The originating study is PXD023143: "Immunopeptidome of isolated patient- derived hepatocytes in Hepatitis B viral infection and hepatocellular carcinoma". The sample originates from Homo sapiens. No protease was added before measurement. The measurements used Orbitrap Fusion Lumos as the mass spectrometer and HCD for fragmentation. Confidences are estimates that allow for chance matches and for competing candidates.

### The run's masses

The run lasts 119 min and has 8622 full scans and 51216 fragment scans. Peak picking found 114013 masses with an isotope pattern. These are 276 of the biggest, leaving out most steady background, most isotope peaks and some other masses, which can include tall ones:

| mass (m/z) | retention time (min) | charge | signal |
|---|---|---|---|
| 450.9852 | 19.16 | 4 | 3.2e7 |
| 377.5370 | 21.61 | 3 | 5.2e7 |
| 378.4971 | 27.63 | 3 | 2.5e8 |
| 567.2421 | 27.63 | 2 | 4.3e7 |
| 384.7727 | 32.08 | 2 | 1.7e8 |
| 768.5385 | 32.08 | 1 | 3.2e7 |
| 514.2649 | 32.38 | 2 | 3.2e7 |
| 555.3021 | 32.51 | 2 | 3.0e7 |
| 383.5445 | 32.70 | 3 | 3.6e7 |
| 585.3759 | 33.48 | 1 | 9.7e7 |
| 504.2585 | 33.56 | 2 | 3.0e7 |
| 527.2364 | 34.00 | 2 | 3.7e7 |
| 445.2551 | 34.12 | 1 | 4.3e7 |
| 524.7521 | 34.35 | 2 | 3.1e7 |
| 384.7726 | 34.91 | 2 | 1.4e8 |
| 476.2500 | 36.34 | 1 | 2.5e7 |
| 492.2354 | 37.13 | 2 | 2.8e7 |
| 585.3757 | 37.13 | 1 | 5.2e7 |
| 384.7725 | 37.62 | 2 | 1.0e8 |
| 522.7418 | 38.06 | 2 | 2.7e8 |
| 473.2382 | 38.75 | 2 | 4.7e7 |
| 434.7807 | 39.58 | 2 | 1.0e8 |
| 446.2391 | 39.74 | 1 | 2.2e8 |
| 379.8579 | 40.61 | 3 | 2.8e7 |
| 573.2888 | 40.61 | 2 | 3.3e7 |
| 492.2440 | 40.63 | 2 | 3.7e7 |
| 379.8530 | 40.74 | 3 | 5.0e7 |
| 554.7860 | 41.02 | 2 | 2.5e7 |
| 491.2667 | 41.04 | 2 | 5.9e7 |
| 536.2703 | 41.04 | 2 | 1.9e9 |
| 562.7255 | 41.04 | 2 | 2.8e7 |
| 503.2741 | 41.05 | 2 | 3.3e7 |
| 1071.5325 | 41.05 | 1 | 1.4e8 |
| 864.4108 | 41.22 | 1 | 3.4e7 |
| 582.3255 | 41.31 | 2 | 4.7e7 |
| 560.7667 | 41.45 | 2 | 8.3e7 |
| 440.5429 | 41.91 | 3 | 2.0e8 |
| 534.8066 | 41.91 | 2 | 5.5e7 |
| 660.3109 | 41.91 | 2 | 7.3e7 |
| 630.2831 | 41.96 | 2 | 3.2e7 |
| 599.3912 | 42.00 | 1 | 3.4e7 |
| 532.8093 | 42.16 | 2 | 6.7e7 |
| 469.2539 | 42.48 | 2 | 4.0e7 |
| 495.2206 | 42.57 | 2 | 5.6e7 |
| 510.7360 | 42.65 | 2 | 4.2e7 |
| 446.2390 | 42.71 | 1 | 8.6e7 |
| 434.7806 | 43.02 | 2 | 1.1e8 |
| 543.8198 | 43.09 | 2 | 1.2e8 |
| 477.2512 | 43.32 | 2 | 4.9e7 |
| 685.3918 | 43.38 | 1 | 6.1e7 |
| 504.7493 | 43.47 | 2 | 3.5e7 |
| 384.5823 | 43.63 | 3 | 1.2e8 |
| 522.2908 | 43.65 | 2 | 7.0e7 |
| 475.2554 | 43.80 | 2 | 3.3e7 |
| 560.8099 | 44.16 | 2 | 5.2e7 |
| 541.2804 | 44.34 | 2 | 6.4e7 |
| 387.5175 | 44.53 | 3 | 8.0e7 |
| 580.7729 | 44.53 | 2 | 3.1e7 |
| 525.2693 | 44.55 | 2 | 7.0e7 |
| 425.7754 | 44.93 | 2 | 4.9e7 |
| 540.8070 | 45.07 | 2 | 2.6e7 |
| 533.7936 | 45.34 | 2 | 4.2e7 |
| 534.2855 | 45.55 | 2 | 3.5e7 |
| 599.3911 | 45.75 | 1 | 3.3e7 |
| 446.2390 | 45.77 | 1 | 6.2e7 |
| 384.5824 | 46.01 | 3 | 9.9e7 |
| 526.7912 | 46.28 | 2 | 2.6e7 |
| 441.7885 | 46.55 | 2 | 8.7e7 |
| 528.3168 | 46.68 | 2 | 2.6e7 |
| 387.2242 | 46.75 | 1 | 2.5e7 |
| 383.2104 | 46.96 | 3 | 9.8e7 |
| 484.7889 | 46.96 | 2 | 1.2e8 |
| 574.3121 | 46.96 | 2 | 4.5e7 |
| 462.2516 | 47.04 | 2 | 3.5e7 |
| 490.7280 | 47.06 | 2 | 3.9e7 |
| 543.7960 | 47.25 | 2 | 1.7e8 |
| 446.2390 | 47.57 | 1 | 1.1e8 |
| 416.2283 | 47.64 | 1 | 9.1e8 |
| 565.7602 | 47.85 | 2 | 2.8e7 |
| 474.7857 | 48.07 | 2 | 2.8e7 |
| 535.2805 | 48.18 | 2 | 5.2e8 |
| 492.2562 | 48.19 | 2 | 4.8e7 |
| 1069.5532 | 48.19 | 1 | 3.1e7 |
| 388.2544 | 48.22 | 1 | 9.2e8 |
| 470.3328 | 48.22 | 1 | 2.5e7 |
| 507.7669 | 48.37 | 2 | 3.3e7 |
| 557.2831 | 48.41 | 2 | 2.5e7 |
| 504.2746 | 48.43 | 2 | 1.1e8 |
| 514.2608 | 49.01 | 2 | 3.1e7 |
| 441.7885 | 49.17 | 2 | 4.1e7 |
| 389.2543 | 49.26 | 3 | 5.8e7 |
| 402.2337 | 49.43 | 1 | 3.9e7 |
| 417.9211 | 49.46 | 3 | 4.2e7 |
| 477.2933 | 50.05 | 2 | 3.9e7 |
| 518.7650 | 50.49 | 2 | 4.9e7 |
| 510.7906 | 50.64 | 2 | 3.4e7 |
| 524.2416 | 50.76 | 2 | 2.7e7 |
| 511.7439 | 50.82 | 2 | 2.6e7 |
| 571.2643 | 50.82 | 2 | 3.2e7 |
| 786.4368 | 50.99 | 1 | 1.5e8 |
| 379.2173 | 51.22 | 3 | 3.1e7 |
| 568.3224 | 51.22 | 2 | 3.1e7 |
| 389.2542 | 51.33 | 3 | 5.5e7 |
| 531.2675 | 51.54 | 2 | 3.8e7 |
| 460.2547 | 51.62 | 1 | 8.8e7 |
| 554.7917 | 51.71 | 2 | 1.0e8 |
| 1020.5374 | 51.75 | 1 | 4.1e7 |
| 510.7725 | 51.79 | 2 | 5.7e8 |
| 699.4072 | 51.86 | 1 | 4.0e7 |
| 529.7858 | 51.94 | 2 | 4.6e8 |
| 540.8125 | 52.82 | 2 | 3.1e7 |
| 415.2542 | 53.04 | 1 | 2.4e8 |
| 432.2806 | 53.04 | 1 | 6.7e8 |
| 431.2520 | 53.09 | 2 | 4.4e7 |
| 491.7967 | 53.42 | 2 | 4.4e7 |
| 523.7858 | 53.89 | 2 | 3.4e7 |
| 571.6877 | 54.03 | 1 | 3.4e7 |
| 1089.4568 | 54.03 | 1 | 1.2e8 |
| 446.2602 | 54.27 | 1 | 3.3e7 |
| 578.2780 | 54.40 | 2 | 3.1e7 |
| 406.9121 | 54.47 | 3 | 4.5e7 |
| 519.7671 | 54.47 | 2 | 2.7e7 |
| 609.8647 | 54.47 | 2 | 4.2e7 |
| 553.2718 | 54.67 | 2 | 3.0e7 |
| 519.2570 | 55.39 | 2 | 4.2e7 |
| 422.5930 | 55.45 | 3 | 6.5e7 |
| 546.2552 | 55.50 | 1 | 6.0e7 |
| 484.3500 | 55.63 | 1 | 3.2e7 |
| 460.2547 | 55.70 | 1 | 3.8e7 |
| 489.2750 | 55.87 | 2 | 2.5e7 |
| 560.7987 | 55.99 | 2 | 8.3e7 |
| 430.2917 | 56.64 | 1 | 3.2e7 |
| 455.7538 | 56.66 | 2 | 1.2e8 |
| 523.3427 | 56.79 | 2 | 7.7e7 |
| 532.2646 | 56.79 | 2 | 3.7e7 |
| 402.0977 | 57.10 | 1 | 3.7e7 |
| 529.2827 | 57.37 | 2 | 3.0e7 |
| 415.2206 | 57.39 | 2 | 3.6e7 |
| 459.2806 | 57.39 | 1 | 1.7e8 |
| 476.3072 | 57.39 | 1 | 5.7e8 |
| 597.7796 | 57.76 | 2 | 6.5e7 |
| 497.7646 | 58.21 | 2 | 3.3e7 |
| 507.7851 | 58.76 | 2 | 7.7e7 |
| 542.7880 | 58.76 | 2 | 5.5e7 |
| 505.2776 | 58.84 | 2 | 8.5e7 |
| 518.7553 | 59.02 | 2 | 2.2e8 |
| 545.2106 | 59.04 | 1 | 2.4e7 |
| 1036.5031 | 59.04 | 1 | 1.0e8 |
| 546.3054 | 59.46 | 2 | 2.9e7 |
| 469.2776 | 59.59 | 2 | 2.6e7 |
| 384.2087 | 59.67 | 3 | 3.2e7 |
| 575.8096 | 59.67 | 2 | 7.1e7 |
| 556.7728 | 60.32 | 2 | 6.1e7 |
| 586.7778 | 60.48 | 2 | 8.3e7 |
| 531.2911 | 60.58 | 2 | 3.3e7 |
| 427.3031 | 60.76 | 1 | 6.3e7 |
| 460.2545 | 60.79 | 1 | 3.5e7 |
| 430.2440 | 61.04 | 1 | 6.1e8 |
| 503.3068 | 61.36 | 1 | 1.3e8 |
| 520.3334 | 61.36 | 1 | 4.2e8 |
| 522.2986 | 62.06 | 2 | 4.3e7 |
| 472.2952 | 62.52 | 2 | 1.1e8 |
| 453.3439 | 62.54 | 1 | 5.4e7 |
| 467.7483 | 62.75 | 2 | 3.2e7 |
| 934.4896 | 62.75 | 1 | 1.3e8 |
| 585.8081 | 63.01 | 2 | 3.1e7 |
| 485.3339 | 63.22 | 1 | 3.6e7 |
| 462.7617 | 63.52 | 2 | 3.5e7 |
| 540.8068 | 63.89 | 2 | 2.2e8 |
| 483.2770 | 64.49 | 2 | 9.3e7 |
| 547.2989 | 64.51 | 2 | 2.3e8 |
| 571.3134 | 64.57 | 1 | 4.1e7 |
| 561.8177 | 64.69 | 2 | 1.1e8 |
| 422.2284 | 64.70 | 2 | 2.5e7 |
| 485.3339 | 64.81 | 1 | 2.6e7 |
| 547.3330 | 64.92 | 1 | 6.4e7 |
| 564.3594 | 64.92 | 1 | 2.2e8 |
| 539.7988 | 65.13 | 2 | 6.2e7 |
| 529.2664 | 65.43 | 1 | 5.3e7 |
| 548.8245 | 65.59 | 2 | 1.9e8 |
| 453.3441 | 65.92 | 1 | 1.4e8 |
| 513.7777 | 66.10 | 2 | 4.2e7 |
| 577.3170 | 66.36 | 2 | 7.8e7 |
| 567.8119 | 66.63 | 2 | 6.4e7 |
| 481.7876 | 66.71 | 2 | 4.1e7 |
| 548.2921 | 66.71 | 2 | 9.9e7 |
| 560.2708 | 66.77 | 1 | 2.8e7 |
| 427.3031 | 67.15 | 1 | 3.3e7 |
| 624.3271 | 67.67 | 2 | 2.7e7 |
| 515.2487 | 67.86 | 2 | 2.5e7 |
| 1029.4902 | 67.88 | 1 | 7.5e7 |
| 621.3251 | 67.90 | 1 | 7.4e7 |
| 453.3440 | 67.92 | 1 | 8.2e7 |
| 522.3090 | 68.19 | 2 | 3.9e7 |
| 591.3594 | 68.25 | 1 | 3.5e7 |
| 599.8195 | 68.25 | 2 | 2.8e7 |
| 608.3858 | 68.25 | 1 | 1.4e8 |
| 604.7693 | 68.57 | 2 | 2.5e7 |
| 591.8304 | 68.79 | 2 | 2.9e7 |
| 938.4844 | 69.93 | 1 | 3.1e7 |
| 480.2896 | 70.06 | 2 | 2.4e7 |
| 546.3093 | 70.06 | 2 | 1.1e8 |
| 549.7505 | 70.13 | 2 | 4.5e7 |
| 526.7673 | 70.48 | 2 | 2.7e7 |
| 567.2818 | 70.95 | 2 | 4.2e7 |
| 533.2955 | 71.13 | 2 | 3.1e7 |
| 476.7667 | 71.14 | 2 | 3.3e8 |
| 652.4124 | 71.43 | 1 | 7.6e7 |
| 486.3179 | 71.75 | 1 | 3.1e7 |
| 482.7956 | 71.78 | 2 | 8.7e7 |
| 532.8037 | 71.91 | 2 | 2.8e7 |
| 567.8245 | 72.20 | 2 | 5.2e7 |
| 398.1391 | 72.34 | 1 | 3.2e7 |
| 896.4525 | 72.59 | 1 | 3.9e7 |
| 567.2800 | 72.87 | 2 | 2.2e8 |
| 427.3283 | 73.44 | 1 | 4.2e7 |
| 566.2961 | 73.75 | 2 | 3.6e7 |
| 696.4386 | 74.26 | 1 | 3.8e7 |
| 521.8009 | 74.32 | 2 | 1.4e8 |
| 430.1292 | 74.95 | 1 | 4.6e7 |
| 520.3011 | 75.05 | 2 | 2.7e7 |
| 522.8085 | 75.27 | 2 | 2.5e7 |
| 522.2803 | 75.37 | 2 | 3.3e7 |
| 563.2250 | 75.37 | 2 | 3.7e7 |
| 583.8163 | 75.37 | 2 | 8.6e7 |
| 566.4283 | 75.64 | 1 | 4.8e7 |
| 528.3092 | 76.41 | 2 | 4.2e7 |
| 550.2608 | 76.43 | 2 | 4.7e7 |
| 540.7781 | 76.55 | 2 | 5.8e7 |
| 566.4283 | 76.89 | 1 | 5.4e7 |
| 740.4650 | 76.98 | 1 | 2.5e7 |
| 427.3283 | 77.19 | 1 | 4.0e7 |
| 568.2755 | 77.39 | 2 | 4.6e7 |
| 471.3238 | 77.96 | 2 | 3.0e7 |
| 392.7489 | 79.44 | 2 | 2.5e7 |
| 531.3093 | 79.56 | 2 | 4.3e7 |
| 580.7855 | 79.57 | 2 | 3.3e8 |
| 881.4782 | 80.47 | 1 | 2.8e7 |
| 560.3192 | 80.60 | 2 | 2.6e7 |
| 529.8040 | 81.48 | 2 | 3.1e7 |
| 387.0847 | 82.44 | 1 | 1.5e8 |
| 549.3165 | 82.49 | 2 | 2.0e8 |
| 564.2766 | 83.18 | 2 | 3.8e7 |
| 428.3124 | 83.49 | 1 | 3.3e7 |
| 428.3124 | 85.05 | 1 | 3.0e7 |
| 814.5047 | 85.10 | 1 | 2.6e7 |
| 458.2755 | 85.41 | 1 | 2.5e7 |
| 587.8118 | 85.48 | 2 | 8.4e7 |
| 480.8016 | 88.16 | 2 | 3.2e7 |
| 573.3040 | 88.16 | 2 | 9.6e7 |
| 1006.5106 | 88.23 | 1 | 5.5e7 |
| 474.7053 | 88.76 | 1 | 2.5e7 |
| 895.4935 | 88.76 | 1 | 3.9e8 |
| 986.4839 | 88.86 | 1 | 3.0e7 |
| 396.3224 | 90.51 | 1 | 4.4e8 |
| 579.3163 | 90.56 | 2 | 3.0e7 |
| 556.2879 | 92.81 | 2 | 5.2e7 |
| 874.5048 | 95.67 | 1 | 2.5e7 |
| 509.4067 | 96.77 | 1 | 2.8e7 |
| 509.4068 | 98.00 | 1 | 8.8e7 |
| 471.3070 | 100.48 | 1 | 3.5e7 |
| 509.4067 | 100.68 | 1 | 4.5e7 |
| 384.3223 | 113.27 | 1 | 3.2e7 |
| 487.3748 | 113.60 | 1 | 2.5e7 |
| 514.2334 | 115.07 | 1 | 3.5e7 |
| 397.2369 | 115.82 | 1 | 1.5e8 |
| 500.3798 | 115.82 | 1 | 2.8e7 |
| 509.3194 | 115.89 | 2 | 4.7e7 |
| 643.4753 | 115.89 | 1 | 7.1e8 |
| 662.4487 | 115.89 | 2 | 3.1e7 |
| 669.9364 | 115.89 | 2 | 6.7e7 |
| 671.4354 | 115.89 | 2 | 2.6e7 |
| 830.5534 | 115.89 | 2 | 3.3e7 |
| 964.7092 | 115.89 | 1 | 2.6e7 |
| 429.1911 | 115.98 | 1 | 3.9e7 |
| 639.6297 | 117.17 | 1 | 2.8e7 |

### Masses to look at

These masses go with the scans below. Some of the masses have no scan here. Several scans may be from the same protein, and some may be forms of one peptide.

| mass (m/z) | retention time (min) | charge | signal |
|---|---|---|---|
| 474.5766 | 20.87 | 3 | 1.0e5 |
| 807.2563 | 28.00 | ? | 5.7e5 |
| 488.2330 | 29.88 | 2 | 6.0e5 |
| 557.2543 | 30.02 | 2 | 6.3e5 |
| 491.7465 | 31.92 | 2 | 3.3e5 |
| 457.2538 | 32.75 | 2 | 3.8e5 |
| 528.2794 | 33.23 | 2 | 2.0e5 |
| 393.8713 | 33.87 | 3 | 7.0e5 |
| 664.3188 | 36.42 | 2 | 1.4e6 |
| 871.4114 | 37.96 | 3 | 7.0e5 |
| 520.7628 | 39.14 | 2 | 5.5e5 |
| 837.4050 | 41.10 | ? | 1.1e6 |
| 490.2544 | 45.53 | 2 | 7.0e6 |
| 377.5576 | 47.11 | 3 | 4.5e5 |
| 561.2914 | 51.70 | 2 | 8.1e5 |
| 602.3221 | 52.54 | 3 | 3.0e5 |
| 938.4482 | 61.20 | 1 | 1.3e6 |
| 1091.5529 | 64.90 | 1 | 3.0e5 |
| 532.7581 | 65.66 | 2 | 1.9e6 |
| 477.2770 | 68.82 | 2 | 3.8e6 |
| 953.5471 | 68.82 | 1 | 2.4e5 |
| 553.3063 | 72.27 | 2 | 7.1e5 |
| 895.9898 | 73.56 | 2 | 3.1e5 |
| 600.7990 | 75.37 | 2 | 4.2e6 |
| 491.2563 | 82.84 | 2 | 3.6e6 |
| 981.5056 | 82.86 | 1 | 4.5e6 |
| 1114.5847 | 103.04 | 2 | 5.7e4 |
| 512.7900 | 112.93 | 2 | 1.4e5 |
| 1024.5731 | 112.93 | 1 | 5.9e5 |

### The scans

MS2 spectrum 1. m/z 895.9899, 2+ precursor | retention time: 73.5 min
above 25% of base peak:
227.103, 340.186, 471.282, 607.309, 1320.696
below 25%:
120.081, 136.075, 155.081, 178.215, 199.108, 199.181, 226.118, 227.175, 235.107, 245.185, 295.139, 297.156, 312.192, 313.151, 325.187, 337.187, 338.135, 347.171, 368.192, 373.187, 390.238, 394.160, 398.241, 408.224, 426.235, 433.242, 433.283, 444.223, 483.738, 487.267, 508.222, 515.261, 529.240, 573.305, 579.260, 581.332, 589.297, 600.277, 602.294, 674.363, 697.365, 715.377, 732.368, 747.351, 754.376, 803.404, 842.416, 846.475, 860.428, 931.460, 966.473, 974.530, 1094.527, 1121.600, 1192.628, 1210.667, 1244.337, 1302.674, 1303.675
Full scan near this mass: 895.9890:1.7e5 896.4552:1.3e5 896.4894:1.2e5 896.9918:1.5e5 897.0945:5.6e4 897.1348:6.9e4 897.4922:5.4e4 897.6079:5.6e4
Possible identities: no reliable match

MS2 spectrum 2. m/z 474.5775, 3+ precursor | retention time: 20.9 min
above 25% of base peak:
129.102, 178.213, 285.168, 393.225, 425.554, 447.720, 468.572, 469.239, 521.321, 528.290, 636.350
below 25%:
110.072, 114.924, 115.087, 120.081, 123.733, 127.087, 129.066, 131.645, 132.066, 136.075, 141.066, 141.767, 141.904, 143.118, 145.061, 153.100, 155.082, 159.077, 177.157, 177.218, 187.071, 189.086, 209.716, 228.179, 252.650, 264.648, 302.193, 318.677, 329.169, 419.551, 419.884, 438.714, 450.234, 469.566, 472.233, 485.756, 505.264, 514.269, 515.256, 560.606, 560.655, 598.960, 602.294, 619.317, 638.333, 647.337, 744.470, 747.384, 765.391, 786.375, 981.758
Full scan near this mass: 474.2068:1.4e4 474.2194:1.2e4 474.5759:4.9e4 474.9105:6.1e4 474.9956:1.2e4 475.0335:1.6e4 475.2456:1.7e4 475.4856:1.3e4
Possible identities:
#1 RQKDEEDKARF | almost certain
Source protein: AH receptor-interacting protein (AIP, O00170)
Peak annotations: 393.225 y3 | 468.572 p-H2O 3+ | 636.350 y5 | 528.290 b4 | 521.321 y4 | 447.720 y7 2+ | 285.168 b2 | 438.714 y7-H2O 2+ | 786.375 b6 | 318.677 y5 2+ | 264.648 b4 2+ | 765.391 y6 | 619.317 y5-NH3 | 329.169 b5 2+ | 515.256 b8 2+ | 747.384 y6-H2O | 252.650 y4-NH3 2+ | 120.081 immonium F

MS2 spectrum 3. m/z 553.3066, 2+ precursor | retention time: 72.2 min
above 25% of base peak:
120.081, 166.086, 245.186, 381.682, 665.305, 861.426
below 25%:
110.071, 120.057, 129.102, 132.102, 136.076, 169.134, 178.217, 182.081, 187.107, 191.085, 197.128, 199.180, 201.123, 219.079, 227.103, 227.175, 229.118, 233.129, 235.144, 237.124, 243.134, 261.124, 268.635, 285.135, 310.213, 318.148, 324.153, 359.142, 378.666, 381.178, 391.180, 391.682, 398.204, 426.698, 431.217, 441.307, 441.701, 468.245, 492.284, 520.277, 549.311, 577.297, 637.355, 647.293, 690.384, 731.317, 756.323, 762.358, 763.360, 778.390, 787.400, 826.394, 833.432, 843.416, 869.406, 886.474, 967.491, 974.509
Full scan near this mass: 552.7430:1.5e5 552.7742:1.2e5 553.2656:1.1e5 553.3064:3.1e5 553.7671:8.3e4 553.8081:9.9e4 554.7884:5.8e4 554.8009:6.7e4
Possible identities:
#1 FHGPPEPVLL | almost certain
Source protein: Protein transport protein Sec23B (SEC23B, Q15437)
Peak annotations: 861.426 b8 | 665.305 b6 | 245.186 y2 | 381.682 b7 2+ | 120.081 immonium F | 833.432 a8 | 132.102 y1 | 974.509 b9 | 169.134 PV-CO internal | 431.217 b8 2+ | 197.128 PV internal | 441.307 y4 | 843.416 b8-H2O | 285.135 b2 | 227.103 PE internal | 520.277 PPEPV internal | 268.635 b5 2+ | 381.178 GPPE internal | 110.071 immonium H | 762.358 b7 | 324.153 b6-H2O 2+ | 310.213 PVL internal | 647.293 b6-H2O | 227.175 y2-H2O

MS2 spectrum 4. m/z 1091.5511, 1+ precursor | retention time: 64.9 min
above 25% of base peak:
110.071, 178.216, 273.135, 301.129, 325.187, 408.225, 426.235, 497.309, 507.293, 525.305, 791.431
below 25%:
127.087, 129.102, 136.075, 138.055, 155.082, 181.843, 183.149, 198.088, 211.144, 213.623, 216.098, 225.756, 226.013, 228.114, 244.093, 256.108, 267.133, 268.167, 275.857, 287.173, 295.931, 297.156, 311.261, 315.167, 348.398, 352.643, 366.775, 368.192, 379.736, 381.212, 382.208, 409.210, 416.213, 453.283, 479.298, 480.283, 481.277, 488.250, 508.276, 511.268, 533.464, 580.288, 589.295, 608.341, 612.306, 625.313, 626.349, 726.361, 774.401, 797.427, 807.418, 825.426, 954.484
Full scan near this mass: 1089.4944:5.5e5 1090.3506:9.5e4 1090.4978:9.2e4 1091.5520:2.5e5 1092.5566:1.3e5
Possible identities:
#1 HYPLNTVTF | almost certain
Source protein: Tensin-1 (TNS1, Q9HBL0)
Peak annotations: 301.129 b2 | 325.187 PLN internal | 273.135 a2 | 426.235 PLNT internal | 791.431 y7 | 525.305 PLNTV internal | 110.071 immonium H | 825.426 b7 | 511.268 b4 | 797.427 a7 | 807.418 b7-H2O | 416.213 NTVT internal | 954.484 y8 | 315.167 NTV internal | 726.361 b6 | 774.401 y7-NH3 | 626.349 PLNTVT internal | 625.313 b5 | 136.075 immonium Y | 267.133 y2 | 488.250 YPLN internal | 297.156 NTV-H2O internal

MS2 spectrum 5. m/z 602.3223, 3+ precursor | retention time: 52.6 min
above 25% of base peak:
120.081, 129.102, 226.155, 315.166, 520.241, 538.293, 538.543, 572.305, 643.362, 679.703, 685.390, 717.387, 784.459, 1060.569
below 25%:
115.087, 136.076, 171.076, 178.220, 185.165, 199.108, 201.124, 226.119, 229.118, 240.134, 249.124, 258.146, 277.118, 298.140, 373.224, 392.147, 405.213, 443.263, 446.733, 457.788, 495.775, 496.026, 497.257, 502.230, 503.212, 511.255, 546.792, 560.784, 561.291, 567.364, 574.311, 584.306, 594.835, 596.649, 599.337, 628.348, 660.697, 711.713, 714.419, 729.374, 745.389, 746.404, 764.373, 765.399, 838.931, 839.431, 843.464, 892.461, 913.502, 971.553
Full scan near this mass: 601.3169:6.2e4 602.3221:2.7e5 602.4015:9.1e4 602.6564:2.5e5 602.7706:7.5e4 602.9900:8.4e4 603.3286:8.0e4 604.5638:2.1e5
Possible identities:
#1 KFEDPKFEVIEKPQA | almost certain
Source protein: ATP synthase peripheral stalk subunit F6, mitochondrial (ATP5PF, P18859)
Peak annotations: 520.241 b4 | 643.362 y11 2+ | 315.166 y3 | 685.390 y6 | 226.155 PK internal | 784.459 y7 | 1060.569 y9 | 572.305 y5 | 120.081 immonium F | 839.431 y14 2+ isotope | 503.212 b4-NH3 | 277.118 FE internal | 745.389 b6 | 913.502 y8 | 594.835 y10 2+ | 226.119 PQ internal | 240.134 EK-H2O internal | 443.263 y4 | 838.931 y14 2+ | 765.399 y13 2+ | 405.213 b3 | 596.649 p-NH3 3+ | 249.124 FE-CO internal | 714.419 PKFEVI internal | 201.124 EV-CO internal | 258.146 EK internal | 229.118 EV internal | 446.733 b7 2+ | 298.140 y3-NH3 | 373.224 PKF internal | 511.255 b8 2+ | 392.147 FED internal | 560.784 b9 2+ | 502.230 b4-H2O | 892.461 b7

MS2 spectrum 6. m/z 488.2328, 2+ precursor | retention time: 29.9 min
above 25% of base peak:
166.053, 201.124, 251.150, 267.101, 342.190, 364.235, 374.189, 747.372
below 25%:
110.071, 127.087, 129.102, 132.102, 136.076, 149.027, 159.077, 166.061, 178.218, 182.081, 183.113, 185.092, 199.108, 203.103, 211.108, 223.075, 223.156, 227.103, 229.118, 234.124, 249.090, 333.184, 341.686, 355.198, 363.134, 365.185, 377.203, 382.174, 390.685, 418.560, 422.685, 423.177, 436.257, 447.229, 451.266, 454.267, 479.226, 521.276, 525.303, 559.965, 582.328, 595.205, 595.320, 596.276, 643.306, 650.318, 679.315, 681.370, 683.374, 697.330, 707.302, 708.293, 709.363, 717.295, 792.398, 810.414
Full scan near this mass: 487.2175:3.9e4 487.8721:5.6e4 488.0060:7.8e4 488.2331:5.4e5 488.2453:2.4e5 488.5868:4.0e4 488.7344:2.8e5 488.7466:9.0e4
Possible identities:
#1 IHISSGNTM(+15.99) | almost certain
Source protein: Intermembrane lipid transfer protein VPS13C (VPS13C, Q709C8)
Peak annotations: 166.053 y1 | 251.150 b2 | 364.235 b3 | 267.101 y2 | 709.363 b7 | 223.156 a2 | 249.090 y2-H2O | 423.177 y8-NH3 2+ | 707.302 y7-H2O | 810.414 b8 | 110.071 immonium H | 479.226 p-H2O 2+ | 792.398 b8-H2O | 595.320 b6 | 422.685 y8-H2O 2+ | 451.266 b4 | 708.293 y7-NH3 | 203.103 y2-CH4SO | 681.370 a7 | 595.205 y6-NH3 | 363.134 y3-H2O

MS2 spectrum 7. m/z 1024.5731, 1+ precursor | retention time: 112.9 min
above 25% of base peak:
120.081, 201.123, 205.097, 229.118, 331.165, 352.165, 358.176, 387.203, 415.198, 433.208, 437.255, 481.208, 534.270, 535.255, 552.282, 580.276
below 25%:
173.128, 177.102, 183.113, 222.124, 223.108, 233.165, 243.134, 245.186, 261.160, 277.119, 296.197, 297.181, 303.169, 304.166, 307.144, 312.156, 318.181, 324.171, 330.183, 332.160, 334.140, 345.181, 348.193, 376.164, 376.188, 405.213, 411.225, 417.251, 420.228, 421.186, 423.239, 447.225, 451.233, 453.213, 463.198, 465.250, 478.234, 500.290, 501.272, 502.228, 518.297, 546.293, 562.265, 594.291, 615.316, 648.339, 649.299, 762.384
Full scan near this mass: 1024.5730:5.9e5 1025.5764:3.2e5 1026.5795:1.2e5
Possible identities:
#1 EVFGFISLL | highly likely
Source protein: BRCA2 and CDKN1A-interacting protein (BCCIP, Q9P287)
Peak annotations: 120.081 immonium F | 352.165 FGF internal | 415.198 b4-H2O | 552.282 a5 | 201.123 a2 | 433.208 b4 | 580.276 b5 | 229.118 b2 | 405.213 a4 | 562.265 b5-H2O | 376.188 b3 | 465.250 FGFI internal | 318.181 GFI internal | 245.186 y2 | 304.166 VFG internal | 762.384 b7-H2O | 348.193 a3 | 451.233 VFGF internal

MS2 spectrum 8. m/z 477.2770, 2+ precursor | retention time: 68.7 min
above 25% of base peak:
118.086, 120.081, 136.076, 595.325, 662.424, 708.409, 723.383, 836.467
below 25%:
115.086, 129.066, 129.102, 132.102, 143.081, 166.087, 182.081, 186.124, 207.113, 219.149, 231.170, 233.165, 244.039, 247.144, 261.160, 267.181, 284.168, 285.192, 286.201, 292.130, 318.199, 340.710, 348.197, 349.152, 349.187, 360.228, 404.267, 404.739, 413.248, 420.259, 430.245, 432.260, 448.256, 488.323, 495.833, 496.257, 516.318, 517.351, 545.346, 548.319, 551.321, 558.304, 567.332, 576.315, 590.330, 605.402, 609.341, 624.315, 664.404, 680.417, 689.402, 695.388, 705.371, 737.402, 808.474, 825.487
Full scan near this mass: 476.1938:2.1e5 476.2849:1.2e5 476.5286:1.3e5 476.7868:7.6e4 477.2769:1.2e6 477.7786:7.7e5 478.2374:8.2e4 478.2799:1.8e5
Possible identities:
#1 GAYGKVFLV | almost certain
Source protein: Ribosomal protein S6 kinase alpha-4 (RPS6KA4, O75676) (or a close relative)
Peak annotations: 136.076 immonium Y | 723.383 b7 | 662.424 y6 | 118.086 y1 | 120.081 immonium F | 836.467 b8 | 825.487 y7 | 448.256 YGKV internal | 576.315 b6 | 231.170 y2 | 129.066 b2 | 349.187 YGK internal | 186.124 GK internal | 432.260 GKVF internal | 558.304 b6-H2O | 261.160 FL internal | 247.144 VF internal | 233.165 FL-CO internal | 695.388 a7 | 605.402 y5 | 808.474 a8 | 360.228 y3-H2O | 285.192 GKV internal | 488.323 KVFL internal | 413.248 y7 2+ | 705.371 b7-H2O | 292.130 b3 | 349.152 b4 | 404.739 y7-NH3 2+ | 548.319 a6 | 219.149 VF-CO internal

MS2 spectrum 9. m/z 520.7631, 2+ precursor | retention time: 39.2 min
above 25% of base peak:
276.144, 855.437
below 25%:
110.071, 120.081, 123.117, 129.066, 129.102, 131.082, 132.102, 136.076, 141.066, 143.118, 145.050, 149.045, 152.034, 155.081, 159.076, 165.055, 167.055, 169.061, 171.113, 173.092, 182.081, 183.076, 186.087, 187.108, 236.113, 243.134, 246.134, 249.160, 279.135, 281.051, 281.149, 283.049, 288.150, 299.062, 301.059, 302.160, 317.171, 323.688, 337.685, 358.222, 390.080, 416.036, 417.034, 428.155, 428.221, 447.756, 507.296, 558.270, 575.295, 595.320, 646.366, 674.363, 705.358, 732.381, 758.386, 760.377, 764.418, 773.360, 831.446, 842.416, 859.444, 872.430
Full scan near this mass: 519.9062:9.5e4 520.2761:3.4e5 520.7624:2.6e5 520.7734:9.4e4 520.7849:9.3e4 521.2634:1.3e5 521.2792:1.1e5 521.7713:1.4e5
Possible identities:
#1 GQPYRSAVY | almost certain
Source protein: NBPF family member NBPF1 (NBPF1, Q3BBV0) (or a close relative)
Peak annotations: 855.437 y7 | 186.087 b2 | 428.221 y7 2+ | 169.061 b2-NH3 | 182.081 y1 | 674.363 PYRSAV internal | 136.076 immonium Y | 859.444 b8 | 758.386 y6 | 575.295 PYRSA internal | 760.377 b7 | 842.416 b8-NH3 | 831.446 a8 | 595.320 y5 | 732.381 a7 | 281.149 y2

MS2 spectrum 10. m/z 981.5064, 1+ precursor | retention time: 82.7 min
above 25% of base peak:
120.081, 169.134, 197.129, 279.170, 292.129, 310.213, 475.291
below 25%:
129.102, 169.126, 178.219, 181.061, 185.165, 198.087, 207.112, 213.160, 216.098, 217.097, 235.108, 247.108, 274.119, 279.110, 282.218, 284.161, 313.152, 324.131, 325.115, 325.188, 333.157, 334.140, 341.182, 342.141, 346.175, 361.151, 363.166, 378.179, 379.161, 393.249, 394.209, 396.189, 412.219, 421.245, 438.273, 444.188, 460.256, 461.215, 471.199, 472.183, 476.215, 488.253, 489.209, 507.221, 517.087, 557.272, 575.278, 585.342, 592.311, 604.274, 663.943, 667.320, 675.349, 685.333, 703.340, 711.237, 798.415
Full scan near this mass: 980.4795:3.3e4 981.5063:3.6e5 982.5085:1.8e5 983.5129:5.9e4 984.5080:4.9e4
Possible identities:
#1 SGFSQPVIF | almost certain
Source protein: Disabled homolog 2 (DAB2, P98082)
Peak annotations: 310.213 PVI internal | 120.081 immonium F | 279.170 y2 | 475.291 y4 | 292.129 b3 | 361.151 b4-H2O | 489.209 b5-H2O | 507.221 b5 | 379.161 b4 | 703.340 b7 | 685.333 b7-H2O | 325.188 QPV internal | 798.415 b8-H2O | 604.274 b6 | 363.166 FSQ internal | 313.152 SQP internal | 675.349 a7 | 412.219 SQPV internal | 438.273 QPVI internal

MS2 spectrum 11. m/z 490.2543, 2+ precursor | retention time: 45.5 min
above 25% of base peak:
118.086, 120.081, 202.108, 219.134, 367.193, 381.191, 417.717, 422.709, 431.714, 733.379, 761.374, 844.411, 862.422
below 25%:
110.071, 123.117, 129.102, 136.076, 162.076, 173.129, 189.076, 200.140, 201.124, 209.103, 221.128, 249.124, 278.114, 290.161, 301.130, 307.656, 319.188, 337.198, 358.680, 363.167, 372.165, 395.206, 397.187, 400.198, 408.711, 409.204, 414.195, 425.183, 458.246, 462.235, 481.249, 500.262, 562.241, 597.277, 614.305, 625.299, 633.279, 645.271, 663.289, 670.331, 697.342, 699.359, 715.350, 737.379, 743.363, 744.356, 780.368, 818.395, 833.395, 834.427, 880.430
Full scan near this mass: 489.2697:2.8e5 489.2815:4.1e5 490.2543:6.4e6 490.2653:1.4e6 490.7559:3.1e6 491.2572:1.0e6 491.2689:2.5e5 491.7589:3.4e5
Possible identities:
#1 KAHYGGFTV | almost certain
Source protein: Fibrinogen beta chain (FGB, P02675)
Peak annotations: 761.374 b7 | 219.134 y2 | 862.422 b8 | 431.714 b8 2+ | 118.086 y1 | 381.191 b7 2+ | 844.411 b8-H2O | 733.379 a7 | 422.709 b8-H2O 2+ | 120.081 immonium F | 337.198 b3 | 614.305 b6 | 481.249 p-H2O 2+ | 301.130 HY internal | 500.262 b4 | 743.363 b7-H2O | 201.124 y2-H2O | 834.427 a8 | 136.076 immonium Y | 319.188 b3-H2O | 110.071 immonium H | 209.103 AH internal | 780.368 y7 | 625.299 y6-H2O | 363.167 GGFT internal | 200.140 b2 | 425.183 YGGF internal | 249.124 FT internal | 307.656 b6 2+ | 372.165 AHY internal | 597.277 b6-NH3 | 462.235 y5-H2O | 221.128 FT-CO internal | 278.114 YGG internal | 833.395 y8-H2O

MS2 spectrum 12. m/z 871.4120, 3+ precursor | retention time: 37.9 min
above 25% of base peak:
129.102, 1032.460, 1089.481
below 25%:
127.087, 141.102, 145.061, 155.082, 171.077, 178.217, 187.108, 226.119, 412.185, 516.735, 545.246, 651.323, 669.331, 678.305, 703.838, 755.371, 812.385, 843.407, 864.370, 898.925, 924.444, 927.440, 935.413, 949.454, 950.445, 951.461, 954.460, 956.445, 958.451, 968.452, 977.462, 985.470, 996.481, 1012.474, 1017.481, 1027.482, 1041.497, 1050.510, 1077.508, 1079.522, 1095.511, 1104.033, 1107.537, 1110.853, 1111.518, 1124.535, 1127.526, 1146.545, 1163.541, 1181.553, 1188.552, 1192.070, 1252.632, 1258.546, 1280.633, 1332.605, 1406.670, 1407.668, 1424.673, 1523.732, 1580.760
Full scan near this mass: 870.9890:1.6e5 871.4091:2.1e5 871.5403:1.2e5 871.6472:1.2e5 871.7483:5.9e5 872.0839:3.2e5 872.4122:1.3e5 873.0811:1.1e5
Possible identities:
#1 RDENGSLYPGVTAIDM(+15.99)MYKEGLH | less likely
#2 RDENGSLYPGVTAIDMM(+15.99)YKEGLH | less likely
Source protein: Acyl-coenzyme A oxidase-like protein (ACOXL, Q9NUZ1), if the peptide is right
Peak annotations, taking the likeliest candidate: 1089.481 b10 | 1032.460 b9 | 1163.541 b21-H2O 2+ | 516.735 b9 2+ | 1188.552 b11 | 968.452 y17-H2O 2+ | 1012.474 y18-NH3 2+ | 935.413 b8 | 977.462 y17 2+ | 1523.732 y13 | 1580.760 y14 | 545.246 b10 2+ | 703.838 y12-H2O 2+ | 1424.673 y12

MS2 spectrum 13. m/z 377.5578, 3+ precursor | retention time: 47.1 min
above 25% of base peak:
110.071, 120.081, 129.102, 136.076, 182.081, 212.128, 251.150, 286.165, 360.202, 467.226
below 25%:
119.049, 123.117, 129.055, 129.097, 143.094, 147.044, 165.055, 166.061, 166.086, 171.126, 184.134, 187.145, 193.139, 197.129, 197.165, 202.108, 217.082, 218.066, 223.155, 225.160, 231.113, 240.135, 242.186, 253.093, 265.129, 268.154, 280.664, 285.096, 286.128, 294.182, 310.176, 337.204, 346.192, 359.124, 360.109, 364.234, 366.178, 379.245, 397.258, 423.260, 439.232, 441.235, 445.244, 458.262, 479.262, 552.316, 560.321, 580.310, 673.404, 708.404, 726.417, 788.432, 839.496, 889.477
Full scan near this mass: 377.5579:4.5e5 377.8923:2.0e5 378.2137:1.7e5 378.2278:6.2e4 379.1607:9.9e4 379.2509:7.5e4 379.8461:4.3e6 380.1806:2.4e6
Possible identities:
#1 KITDIHIKY | almost certain
Source protein: Intermembrane lipid transfer protein VPS13C (VPS13C, Q709C8)
Peak annotations: 136.076 immonium Y | 110.071 immonium H | 467.226 TDIH internal | 182.081 y1 | 310.176 y2 | 560.321 y4 | 280.664 y4 2+ | 242.186 b2 | 366.178 DIH internal | 889.477 y7 | 337.204 y5 2+ | 441.235 b4-NH3 | 423.260 y3 | 364.234 IHI internal | 458.262 b4 | 788.432 y6 | 445.244 y7 2+ | 479.262 DIHI internal | 379.245 HIK internal | 673.404 y5 | 346.192 b6-NH3 2+ | 225.160 b2-NH3 | 708.404 b6

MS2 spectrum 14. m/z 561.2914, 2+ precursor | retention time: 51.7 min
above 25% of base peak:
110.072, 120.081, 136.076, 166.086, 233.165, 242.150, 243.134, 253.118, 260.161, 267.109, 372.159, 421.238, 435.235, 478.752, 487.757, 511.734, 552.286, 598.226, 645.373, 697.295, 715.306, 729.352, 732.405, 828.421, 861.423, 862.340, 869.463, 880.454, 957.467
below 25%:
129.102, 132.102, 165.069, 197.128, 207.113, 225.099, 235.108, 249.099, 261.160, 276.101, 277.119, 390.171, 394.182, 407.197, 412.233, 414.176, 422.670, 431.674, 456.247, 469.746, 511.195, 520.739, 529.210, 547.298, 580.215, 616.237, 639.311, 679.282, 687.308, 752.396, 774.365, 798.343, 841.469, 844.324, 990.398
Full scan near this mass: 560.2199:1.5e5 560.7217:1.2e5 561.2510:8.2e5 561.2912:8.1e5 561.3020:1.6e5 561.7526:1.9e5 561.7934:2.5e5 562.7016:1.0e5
Possible identities:
#1 FIIRDSHSF | more likely than not
#2 FLIRDSHSF | less likely
Source protein: Tensin-1 (TNS1, Q9HBL0) (or a close relative)
Peak annotations, taking the likeliest candidate: 552.286 p-H2O 2+ | 478.752 b8 2+ | 435.235 b7 2+ | 487.757 y8 2+ | 120.081 immonium F | 869.463 b7 | 166.086 y1 | 233.165 a2 | 861.423 y7 | 253.118 y2 | 645.373 b5 | 110.072 immonium H | 732.405 b6 | 235.108 y2-H2O | 469.746 b8-H2O 2+ | 261.160 b2 | 841.469 a7

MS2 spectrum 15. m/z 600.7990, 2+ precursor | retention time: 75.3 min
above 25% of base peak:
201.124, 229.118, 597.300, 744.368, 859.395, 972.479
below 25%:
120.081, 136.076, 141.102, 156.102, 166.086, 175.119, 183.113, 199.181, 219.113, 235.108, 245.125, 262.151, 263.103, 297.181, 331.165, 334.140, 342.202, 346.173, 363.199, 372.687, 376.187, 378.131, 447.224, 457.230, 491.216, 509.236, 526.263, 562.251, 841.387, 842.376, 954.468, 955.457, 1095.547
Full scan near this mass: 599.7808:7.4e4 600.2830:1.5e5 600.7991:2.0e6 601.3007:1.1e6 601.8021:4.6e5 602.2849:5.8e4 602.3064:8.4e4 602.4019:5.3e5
Possible identities:
#1 DILDFAYTSR | almost certain
Source protein: POZ-, AT hook-, and zinc finger-containing protein 1 (PATZ1, Q9HBE1)
Peak annotations: 201.124 a2 | 859.395 y7 | 972.479 y8 | 744.368 y6 | 229.118 b2 | 597.300 y5 | 526.263 y4 | 363.199 y3 | 120.081 immonium F | 457.230 b4 | 342.202 b3 | 175.119 y1 | 954.468 y8-H2O | 334.140 DFA internal | 376.187 LDF internal | 262.151 y2 | 136.076 immonium Y | 841.387 y7-H2O | 955.457 y8-NH3 | 235.108 AY internal | 346.173 y3-NH3 | 842.376 y7-NH3 | 447.224 LDFA internal | 372.687 y6 2+ | 219.113 FA internal | 245.125 y2-NH3 | 263.103 DF internal | 509.236 y4-NH3

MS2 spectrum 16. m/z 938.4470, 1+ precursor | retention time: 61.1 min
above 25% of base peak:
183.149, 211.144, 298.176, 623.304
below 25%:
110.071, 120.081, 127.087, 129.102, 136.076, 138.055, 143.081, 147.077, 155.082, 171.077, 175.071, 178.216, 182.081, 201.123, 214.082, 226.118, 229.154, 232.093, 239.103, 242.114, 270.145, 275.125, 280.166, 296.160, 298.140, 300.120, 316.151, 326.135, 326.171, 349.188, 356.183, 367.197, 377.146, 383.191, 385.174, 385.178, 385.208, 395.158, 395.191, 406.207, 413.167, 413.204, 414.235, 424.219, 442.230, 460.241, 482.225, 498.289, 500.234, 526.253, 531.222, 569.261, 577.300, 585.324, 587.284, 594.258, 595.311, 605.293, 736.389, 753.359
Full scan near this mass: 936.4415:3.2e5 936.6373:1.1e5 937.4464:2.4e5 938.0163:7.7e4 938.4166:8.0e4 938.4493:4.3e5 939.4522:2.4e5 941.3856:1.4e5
Possible identities:
#1 DSIPLSSGY | almost certain
Source protein: Lysine-specific demethylase 4C (KDM4C, Q9H3R0)
Peak annotations: 623.304 y6 | 298.176 SIP internal | 239.103 y2 | 413.167 y4 | 280.166 SIP-H2O internal | 385.208 a4 | 605.293 y6-H2O | 413.204 b4 | 442.230 PLSSG internal | 395.158 y4-H2O | 395.191 b4-H2O | 326.135 y3 | 526.253 y5 | 214.082 SSG-H2O internal | 316.151 b3 | 182.081 y1 | 175.071 a2 | 136.076 immonium Y | 595.311 b6-H2O | 232.093 SSG internal | 736.389 y7

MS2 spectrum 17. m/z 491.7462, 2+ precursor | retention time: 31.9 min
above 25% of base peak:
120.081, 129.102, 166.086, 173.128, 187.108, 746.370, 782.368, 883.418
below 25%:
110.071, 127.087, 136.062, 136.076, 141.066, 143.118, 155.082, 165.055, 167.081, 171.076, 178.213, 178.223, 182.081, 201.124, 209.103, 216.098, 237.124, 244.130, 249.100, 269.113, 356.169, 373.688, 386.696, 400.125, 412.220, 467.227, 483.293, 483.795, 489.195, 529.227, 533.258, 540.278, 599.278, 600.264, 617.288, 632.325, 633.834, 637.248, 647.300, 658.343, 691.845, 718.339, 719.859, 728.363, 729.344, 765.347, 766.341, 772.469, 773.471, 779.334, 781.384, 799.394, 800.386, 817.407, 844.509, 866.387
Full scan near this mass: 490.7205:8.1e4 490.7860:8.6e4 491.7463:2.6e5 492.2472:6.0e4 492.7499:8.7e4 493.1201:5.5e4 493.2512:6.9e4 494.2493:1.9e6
Possible identities:
#1 VTKSTDNAF | highly likely
Source protein: Disabled homolog 2 (DAB2, P98082)
Peak annotations: 166.086 y1 | 120.081 immonium F | 782.368 y7 | 746.370 b7 | 883.418 y8 | 173.128 a2 | 201.124 b2 | 866.387 y8-NH3 | 817.407 b8 | 237.124 y2 | 800.386 b8-NH3 | 632.325 b6 | 799.394 b8-H2O | 765.347 y7-NH3 | 373.688 b7 2+ | 729.344 b7-NH3 | 637.248 y6-NH3 | 728.363 b7-H2O

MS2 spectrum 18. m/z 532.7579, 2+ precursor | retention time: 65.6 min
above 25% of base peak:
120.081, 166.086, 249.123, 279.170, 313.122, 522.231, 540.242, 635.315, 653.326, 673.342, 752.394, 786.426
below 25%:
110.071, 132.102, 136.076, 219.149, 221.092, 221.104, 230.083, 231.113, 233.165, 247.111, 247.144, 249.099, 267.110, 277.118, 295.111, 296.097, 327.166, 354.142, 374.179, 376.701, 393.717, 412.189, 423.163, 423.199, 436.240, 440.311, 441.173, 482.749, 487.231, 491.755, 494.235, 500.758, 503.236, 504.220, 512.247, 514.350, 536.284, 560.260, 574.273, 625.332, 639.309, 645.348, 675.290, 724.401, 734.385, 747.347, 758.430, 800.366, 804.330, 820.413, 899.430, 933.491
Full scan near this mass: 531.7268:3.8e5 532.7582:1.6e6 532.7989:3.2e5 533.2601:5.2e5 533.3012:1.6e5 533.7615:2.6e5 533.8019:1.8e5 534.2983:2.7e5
Possible identities:
#1 EHSSVLVM(+15.99)F | almost certain
Source protein: Protein disulfide-isomerase A5 (PDIA5, Q14554)
Peak annotations: 653.326 b6 | 752.394 b7 | 120.081 immonium F | 313.122 y2 | 166.086 y1 | 249.123 y2-CH4SO | 522.231 b5-H2O | 540.242 b5 | 635.315 b6-H2O | 734.385 b7-H2O | 267.110 b2 | 249.099 b2-H2O | 899.430 b8 | 247.111 VM(+15.99) internal | 724.401 a7 | 423.163 b4-H2O | 295.111 y2-H2O | 221.092 b4 2+ | 625.332 a6 | 441.173 b4 | 500.758 p-CH4SO 2+ | 412.189 y3 | 376.701 b7 2+ | 327.166 b6 2+ | 512.247 a5 | 110.071 immonium H | 354.142 b3

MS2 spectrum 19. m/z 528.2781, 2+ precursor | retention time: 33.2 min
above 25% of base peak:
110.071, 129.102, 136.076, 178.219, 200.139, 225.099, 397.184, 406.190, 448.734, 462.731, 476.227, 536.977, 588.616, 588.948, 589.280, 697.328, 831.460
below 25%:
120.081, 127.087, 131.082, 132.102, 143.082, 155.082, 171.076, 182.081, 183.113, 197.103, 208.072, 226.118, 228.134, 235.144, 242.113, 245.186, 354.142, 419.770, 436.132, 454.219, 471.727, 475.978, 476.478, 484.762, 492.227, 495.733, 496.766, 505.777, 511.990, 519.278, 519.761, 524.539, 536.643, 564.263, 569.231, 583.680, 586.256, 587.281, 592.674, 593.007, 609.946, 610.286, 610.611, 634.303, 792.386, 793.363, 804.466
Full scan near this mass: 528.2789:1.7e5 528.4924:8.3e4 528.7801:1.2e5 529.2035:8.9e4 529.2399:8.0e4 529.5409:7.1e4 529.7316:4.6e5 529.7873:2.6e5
Possible identities:
#1 SHENTKNLL | almost certain
Source protein: Zinc finger protein 280D (ZNF280D, Q6N043)
Peak annotations: 225.099 b2 | 110.071 immonium H | 462.731 b8 2+ | 831.460 y7 | 406.190 b7 2+ | 697.328 b6 | 397.184 b7-H2O 2+ | 569.231 b5 | 484.762 y8 2+ | 454.219 b8-NH3 2+ | 197.103 a2 | 793.363 b7-H2O | 354.142 b3 | 519.278 p-H2O 2+ | 519.761 p-NH3 2+ | 245.186 y2 | 132.102 y1

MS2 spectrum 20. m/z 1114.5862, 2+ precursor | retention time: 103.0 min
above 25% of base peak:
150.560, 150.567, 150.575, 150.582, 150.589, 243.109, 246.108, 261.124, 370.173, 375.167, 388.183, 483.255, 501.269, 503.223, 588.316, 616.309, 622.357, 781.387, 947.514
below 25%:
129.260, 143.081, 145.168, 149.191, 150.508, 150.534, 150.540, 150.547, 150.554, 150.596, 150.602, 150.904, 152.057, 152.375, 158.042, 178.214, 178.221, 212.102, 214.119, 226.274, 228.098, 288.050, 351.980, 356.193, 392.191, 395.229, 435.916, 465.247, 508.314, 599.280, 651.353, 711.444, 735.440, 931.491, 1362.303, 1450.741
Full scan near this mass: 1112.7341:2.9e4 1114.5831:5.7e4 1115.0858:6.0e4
Possible identities: unknown

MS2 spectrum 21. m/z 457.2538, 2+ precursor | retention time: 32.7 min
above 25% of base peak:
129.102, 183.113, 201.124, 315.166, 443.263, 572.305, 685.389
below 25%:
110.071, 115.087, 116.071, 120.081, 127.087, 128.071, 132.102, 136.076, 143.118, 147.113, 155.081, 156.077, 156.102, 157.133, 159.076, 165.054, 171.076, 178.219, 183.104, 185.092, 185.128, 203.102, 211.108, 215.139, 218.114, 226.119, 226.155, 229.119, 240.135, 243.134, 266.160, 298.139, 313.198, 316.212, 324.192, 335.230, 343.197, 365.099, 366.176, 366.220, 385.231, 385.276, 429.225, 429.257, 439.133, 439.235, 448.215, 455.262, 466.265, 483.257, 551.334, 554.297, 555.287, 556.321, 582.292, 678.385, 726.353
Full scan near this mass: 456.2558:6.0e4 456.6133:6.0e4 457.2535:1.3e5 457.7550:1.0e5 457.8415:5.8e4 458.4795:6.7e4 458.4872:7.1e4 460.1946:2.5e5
Compared with scan 5, this peptide measures about 891.45 Da lighter. Recurring here: that scan's y3, y4, y5 and y6.
Possible identities:
#1 EVIEKPQA | highly likely
Source protein: ATP synthase peripheral stalk subunit F6, mitochondrial (ATP5PF, P18859)
Peak annotations: 315.166 y3 | 572.305 y5 | 201.124 a2 | 685.389 y6 | 443.263 y4 | 298.139 y3-NH3 | 343.197 y6 2+ | 229.119 b2 | 226.119 PQ internal | 554.297 y5-H2O | 211.108 b2-H2O | 243.134 IE internal | 324.192 b3-H2O | 226.155 KP internal | 215.139 IE-CO internal | 483.257 EKPQ internal | 218.114 y2 | 678.385 b6-H2O

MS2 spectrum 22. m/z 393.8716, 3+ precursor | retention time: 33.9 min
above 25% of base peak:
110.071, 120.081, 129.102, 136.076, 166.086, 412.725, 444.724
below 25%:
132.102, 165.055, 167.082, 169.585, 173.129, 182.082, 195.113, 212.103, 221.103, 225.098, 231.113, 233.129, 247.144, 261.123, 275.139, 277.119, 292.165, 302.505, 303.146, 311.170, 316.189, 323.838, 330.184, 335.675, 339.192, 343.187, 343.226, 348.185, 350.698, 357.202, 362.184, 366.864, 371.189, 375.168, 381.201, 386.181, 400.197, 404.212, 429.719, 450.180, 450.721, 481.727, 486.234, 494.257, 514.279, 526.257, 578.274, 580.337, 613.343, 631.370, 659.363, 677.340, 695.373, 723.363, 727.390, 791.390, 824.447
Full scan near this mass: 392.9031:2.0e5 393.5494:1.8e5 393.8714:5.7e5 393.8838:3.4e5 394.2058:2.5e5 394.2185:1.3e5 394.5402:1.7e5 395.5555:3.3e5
Possible identities:
#1 KYPNVKM(+15.99)HF | almost certain
Source protein: Kynurenine 3-monooxygenase (KMO, O15229)
Peak annotations: 120.081 immonium F | 166.086 y1 | 136.076 immonium Y | 412.725 y7-CH4SO 2+ | 444.724 y7 2+ | 110.071 immonium H | 303.146 y2 | 494.257 y8-CH4SO 2+ | 727.390 y6-CH4SO | 514.279 y4-CH4SO | 275.139 b2-NH3 | 386.181 y3-CH4SO | 723.363 PNVKM(+15.99)H internal | 450.180 y3 | 791.390 y6 | 311.170 PNV internal | 486.234 b4-NH3 | 613.343 y5-CH4SO | 677.340 y5 | 292.165 b2 | 578.274 y4 | 526.257 y8 2+ | 824.447 y7-CH4SO | 195.113 b3 2+ | 357.202 b6-NH3 2+ | 375.168 YPN internal

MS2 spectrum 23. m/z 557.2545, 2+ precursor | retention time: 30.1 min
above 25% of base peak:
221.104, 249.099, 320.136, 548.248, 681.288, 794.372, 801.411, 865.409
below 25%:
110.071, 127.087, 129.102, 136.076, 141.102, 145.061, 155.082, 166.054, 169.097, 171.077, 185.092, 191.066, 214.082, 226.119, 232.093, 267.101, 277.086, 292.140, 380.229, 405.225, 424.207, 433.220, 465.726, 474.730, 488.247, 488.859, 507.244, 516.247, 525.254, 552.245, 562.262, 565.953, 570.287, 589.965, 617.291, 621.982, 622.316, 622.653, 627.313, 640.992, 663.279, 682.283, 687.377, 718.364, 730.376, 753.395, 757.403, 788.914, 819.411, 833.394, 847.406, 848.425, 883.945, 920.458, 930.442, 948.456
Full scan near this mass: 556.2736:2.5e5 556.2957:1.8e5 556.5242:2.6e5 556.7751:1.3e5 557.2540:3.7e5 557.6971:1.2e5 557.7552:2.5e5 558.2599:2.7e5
Possible identities:
#1 (-17.03)-QHALERETM(+15.99) | almost certain
Source protein: tRNA wybutosine-synthesizing protein 3 homolog (TYW3, Q6IPR3)
Peak annotations: 249.099 b2 | 865.409 y7 | 320.136 b3 | 794.372 y6 | 681.288 y5 | 221.104 a2 | 801.411 y7-CH4SO | 548.248 p-H2O 2+ | 166.054 y1 | 847.406 b7 | 948.456 b8 | 552.245 y4 | 730.376 y6-CH4SO | 433.220 b4 | 474.730 b8 2+ | 405.225 a4 | 525.254 p-CH4SO 2+ | 562.262 b5 | 617.291 y5-CH4SO | 819.411 a7 | 267.101 y2 | 920.458 a8 | 424.207 b7 2+ | 488.247 y4-CH4SO | 663.279 y5-H2O | 465.726 b8-H2O 2+ | 110.071 immonium H | 930.442 b8-H2O | 292.140 a3 | 718.364 b6

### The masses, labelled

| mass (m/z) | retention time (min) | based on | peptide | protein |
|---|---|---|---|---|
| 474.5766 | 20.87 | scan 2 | RQKDEEDKARF | AIP |
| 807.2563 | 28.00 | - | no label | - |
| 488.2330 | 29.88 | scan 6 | IHISSGNTM(+15.99) | VPS13C |
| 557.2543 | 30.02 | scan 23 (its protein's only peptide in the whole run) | (-17.03)-QHALERETM(+15.99) | TYW3 (rests on one peptide) |
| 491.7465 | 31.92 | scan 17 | VTKSTDNAF | DAB2 |
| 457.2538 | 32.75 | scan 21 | EVIEKPQA | ATP5PF |
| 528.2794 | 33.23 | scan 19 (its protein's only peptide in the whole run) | SHENTKNLL | ZNF280D (rests on one peptide) |
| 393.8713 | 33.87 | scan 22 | KYPNVKM(+15.99)HF | KMO |
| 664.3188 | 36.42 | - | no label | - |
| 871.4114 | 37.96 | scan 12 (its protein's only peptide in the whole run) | RDENGSLYPGVTAIDM(+15.99)MYKEGLH (only a guess) | ACOXL, if the peptide is right (rests on one peptide) |
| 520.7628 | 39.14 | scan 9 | GQPYRSAVY | NBPF1 (or a close relative) |
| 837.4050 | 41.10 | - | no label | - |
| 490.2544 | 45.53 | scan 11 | KAHYGGFTV | FGB |
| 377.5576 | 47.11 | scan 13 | KITDIHIKY | VPS13C |
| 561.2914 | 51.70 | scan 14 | FIIRDSHSF (I or L uncertain) | TNS1 (or a close relative) |
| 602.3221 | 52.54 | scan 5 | KFEDPKFEVIEKPQA | ATP5PF |
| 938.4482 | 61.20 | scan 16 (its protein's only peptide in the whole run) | DSIPLSSGY | KDM4C (rests on one peptide) |
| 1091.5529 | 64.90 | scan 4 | HYPLNTVTF | TNS1 |
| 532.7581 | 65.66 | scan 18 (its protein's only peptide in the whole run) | EHSSVLVM(+15.99)F | PDIA5 (rests on one peptide) |
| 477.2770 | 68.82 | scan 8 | GAYGKVFLV | RPS6KA4 (or a close relative) |
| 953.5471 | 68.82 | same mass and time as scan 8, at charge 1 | GAYGKVFLV | RPS6KA4 (or a close relative) |
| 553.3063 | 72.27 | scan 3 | FHGPPEPVLL | SEC23B |
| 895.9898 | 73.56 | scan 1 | no label | - |
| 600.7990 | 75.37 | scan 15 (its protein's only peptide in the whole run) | DILDFAYTSR | PATZ1 (rests on one peptide) |
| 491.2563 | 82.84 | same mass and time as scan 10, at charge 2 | SGFSQPVIF | DAB2 |
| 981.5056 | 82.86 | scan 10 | SGFSQPVIF | DAB2 |
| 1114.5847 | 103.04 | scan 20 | no label | - |
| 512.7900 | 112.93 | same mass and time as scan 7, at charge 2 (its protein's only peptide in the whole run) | EVFGFISLL | BCCIP (rests on one peptide) |
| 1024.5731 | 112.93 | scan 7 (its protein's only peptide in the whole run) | EVFGFISLL | BCCIP (rests on one peptide) |

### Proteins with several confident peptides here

- Scans 4 and 14: 2 peptides of Tensin-1 (TNS1, Q9HBL0). These scans cover residues 1589-1597 and 1764-1772 of its 1839 residues. 1 of the peptides could also come from a close relative.
- Scans 5 and 21: 2 peptides of ATP synthase peripheral stalk subunit F6, mitochondrial (ATP5PF, P18859). These scans cover residues 94-108 of its 108 residues.
- Scans 6 and 13: 2 peptides of Intermembrane lipid transfer protein VPS13C (VPS13C, Q709C8). These scans cover residues 197-205 and 2379-2387 of its 3753 residues.
- Scans 10 and 17: 2 peptides of Disabled homolog 2 (DAB2, P98082). These scans cover residues 538-546 and 726-734 of its 770 residues.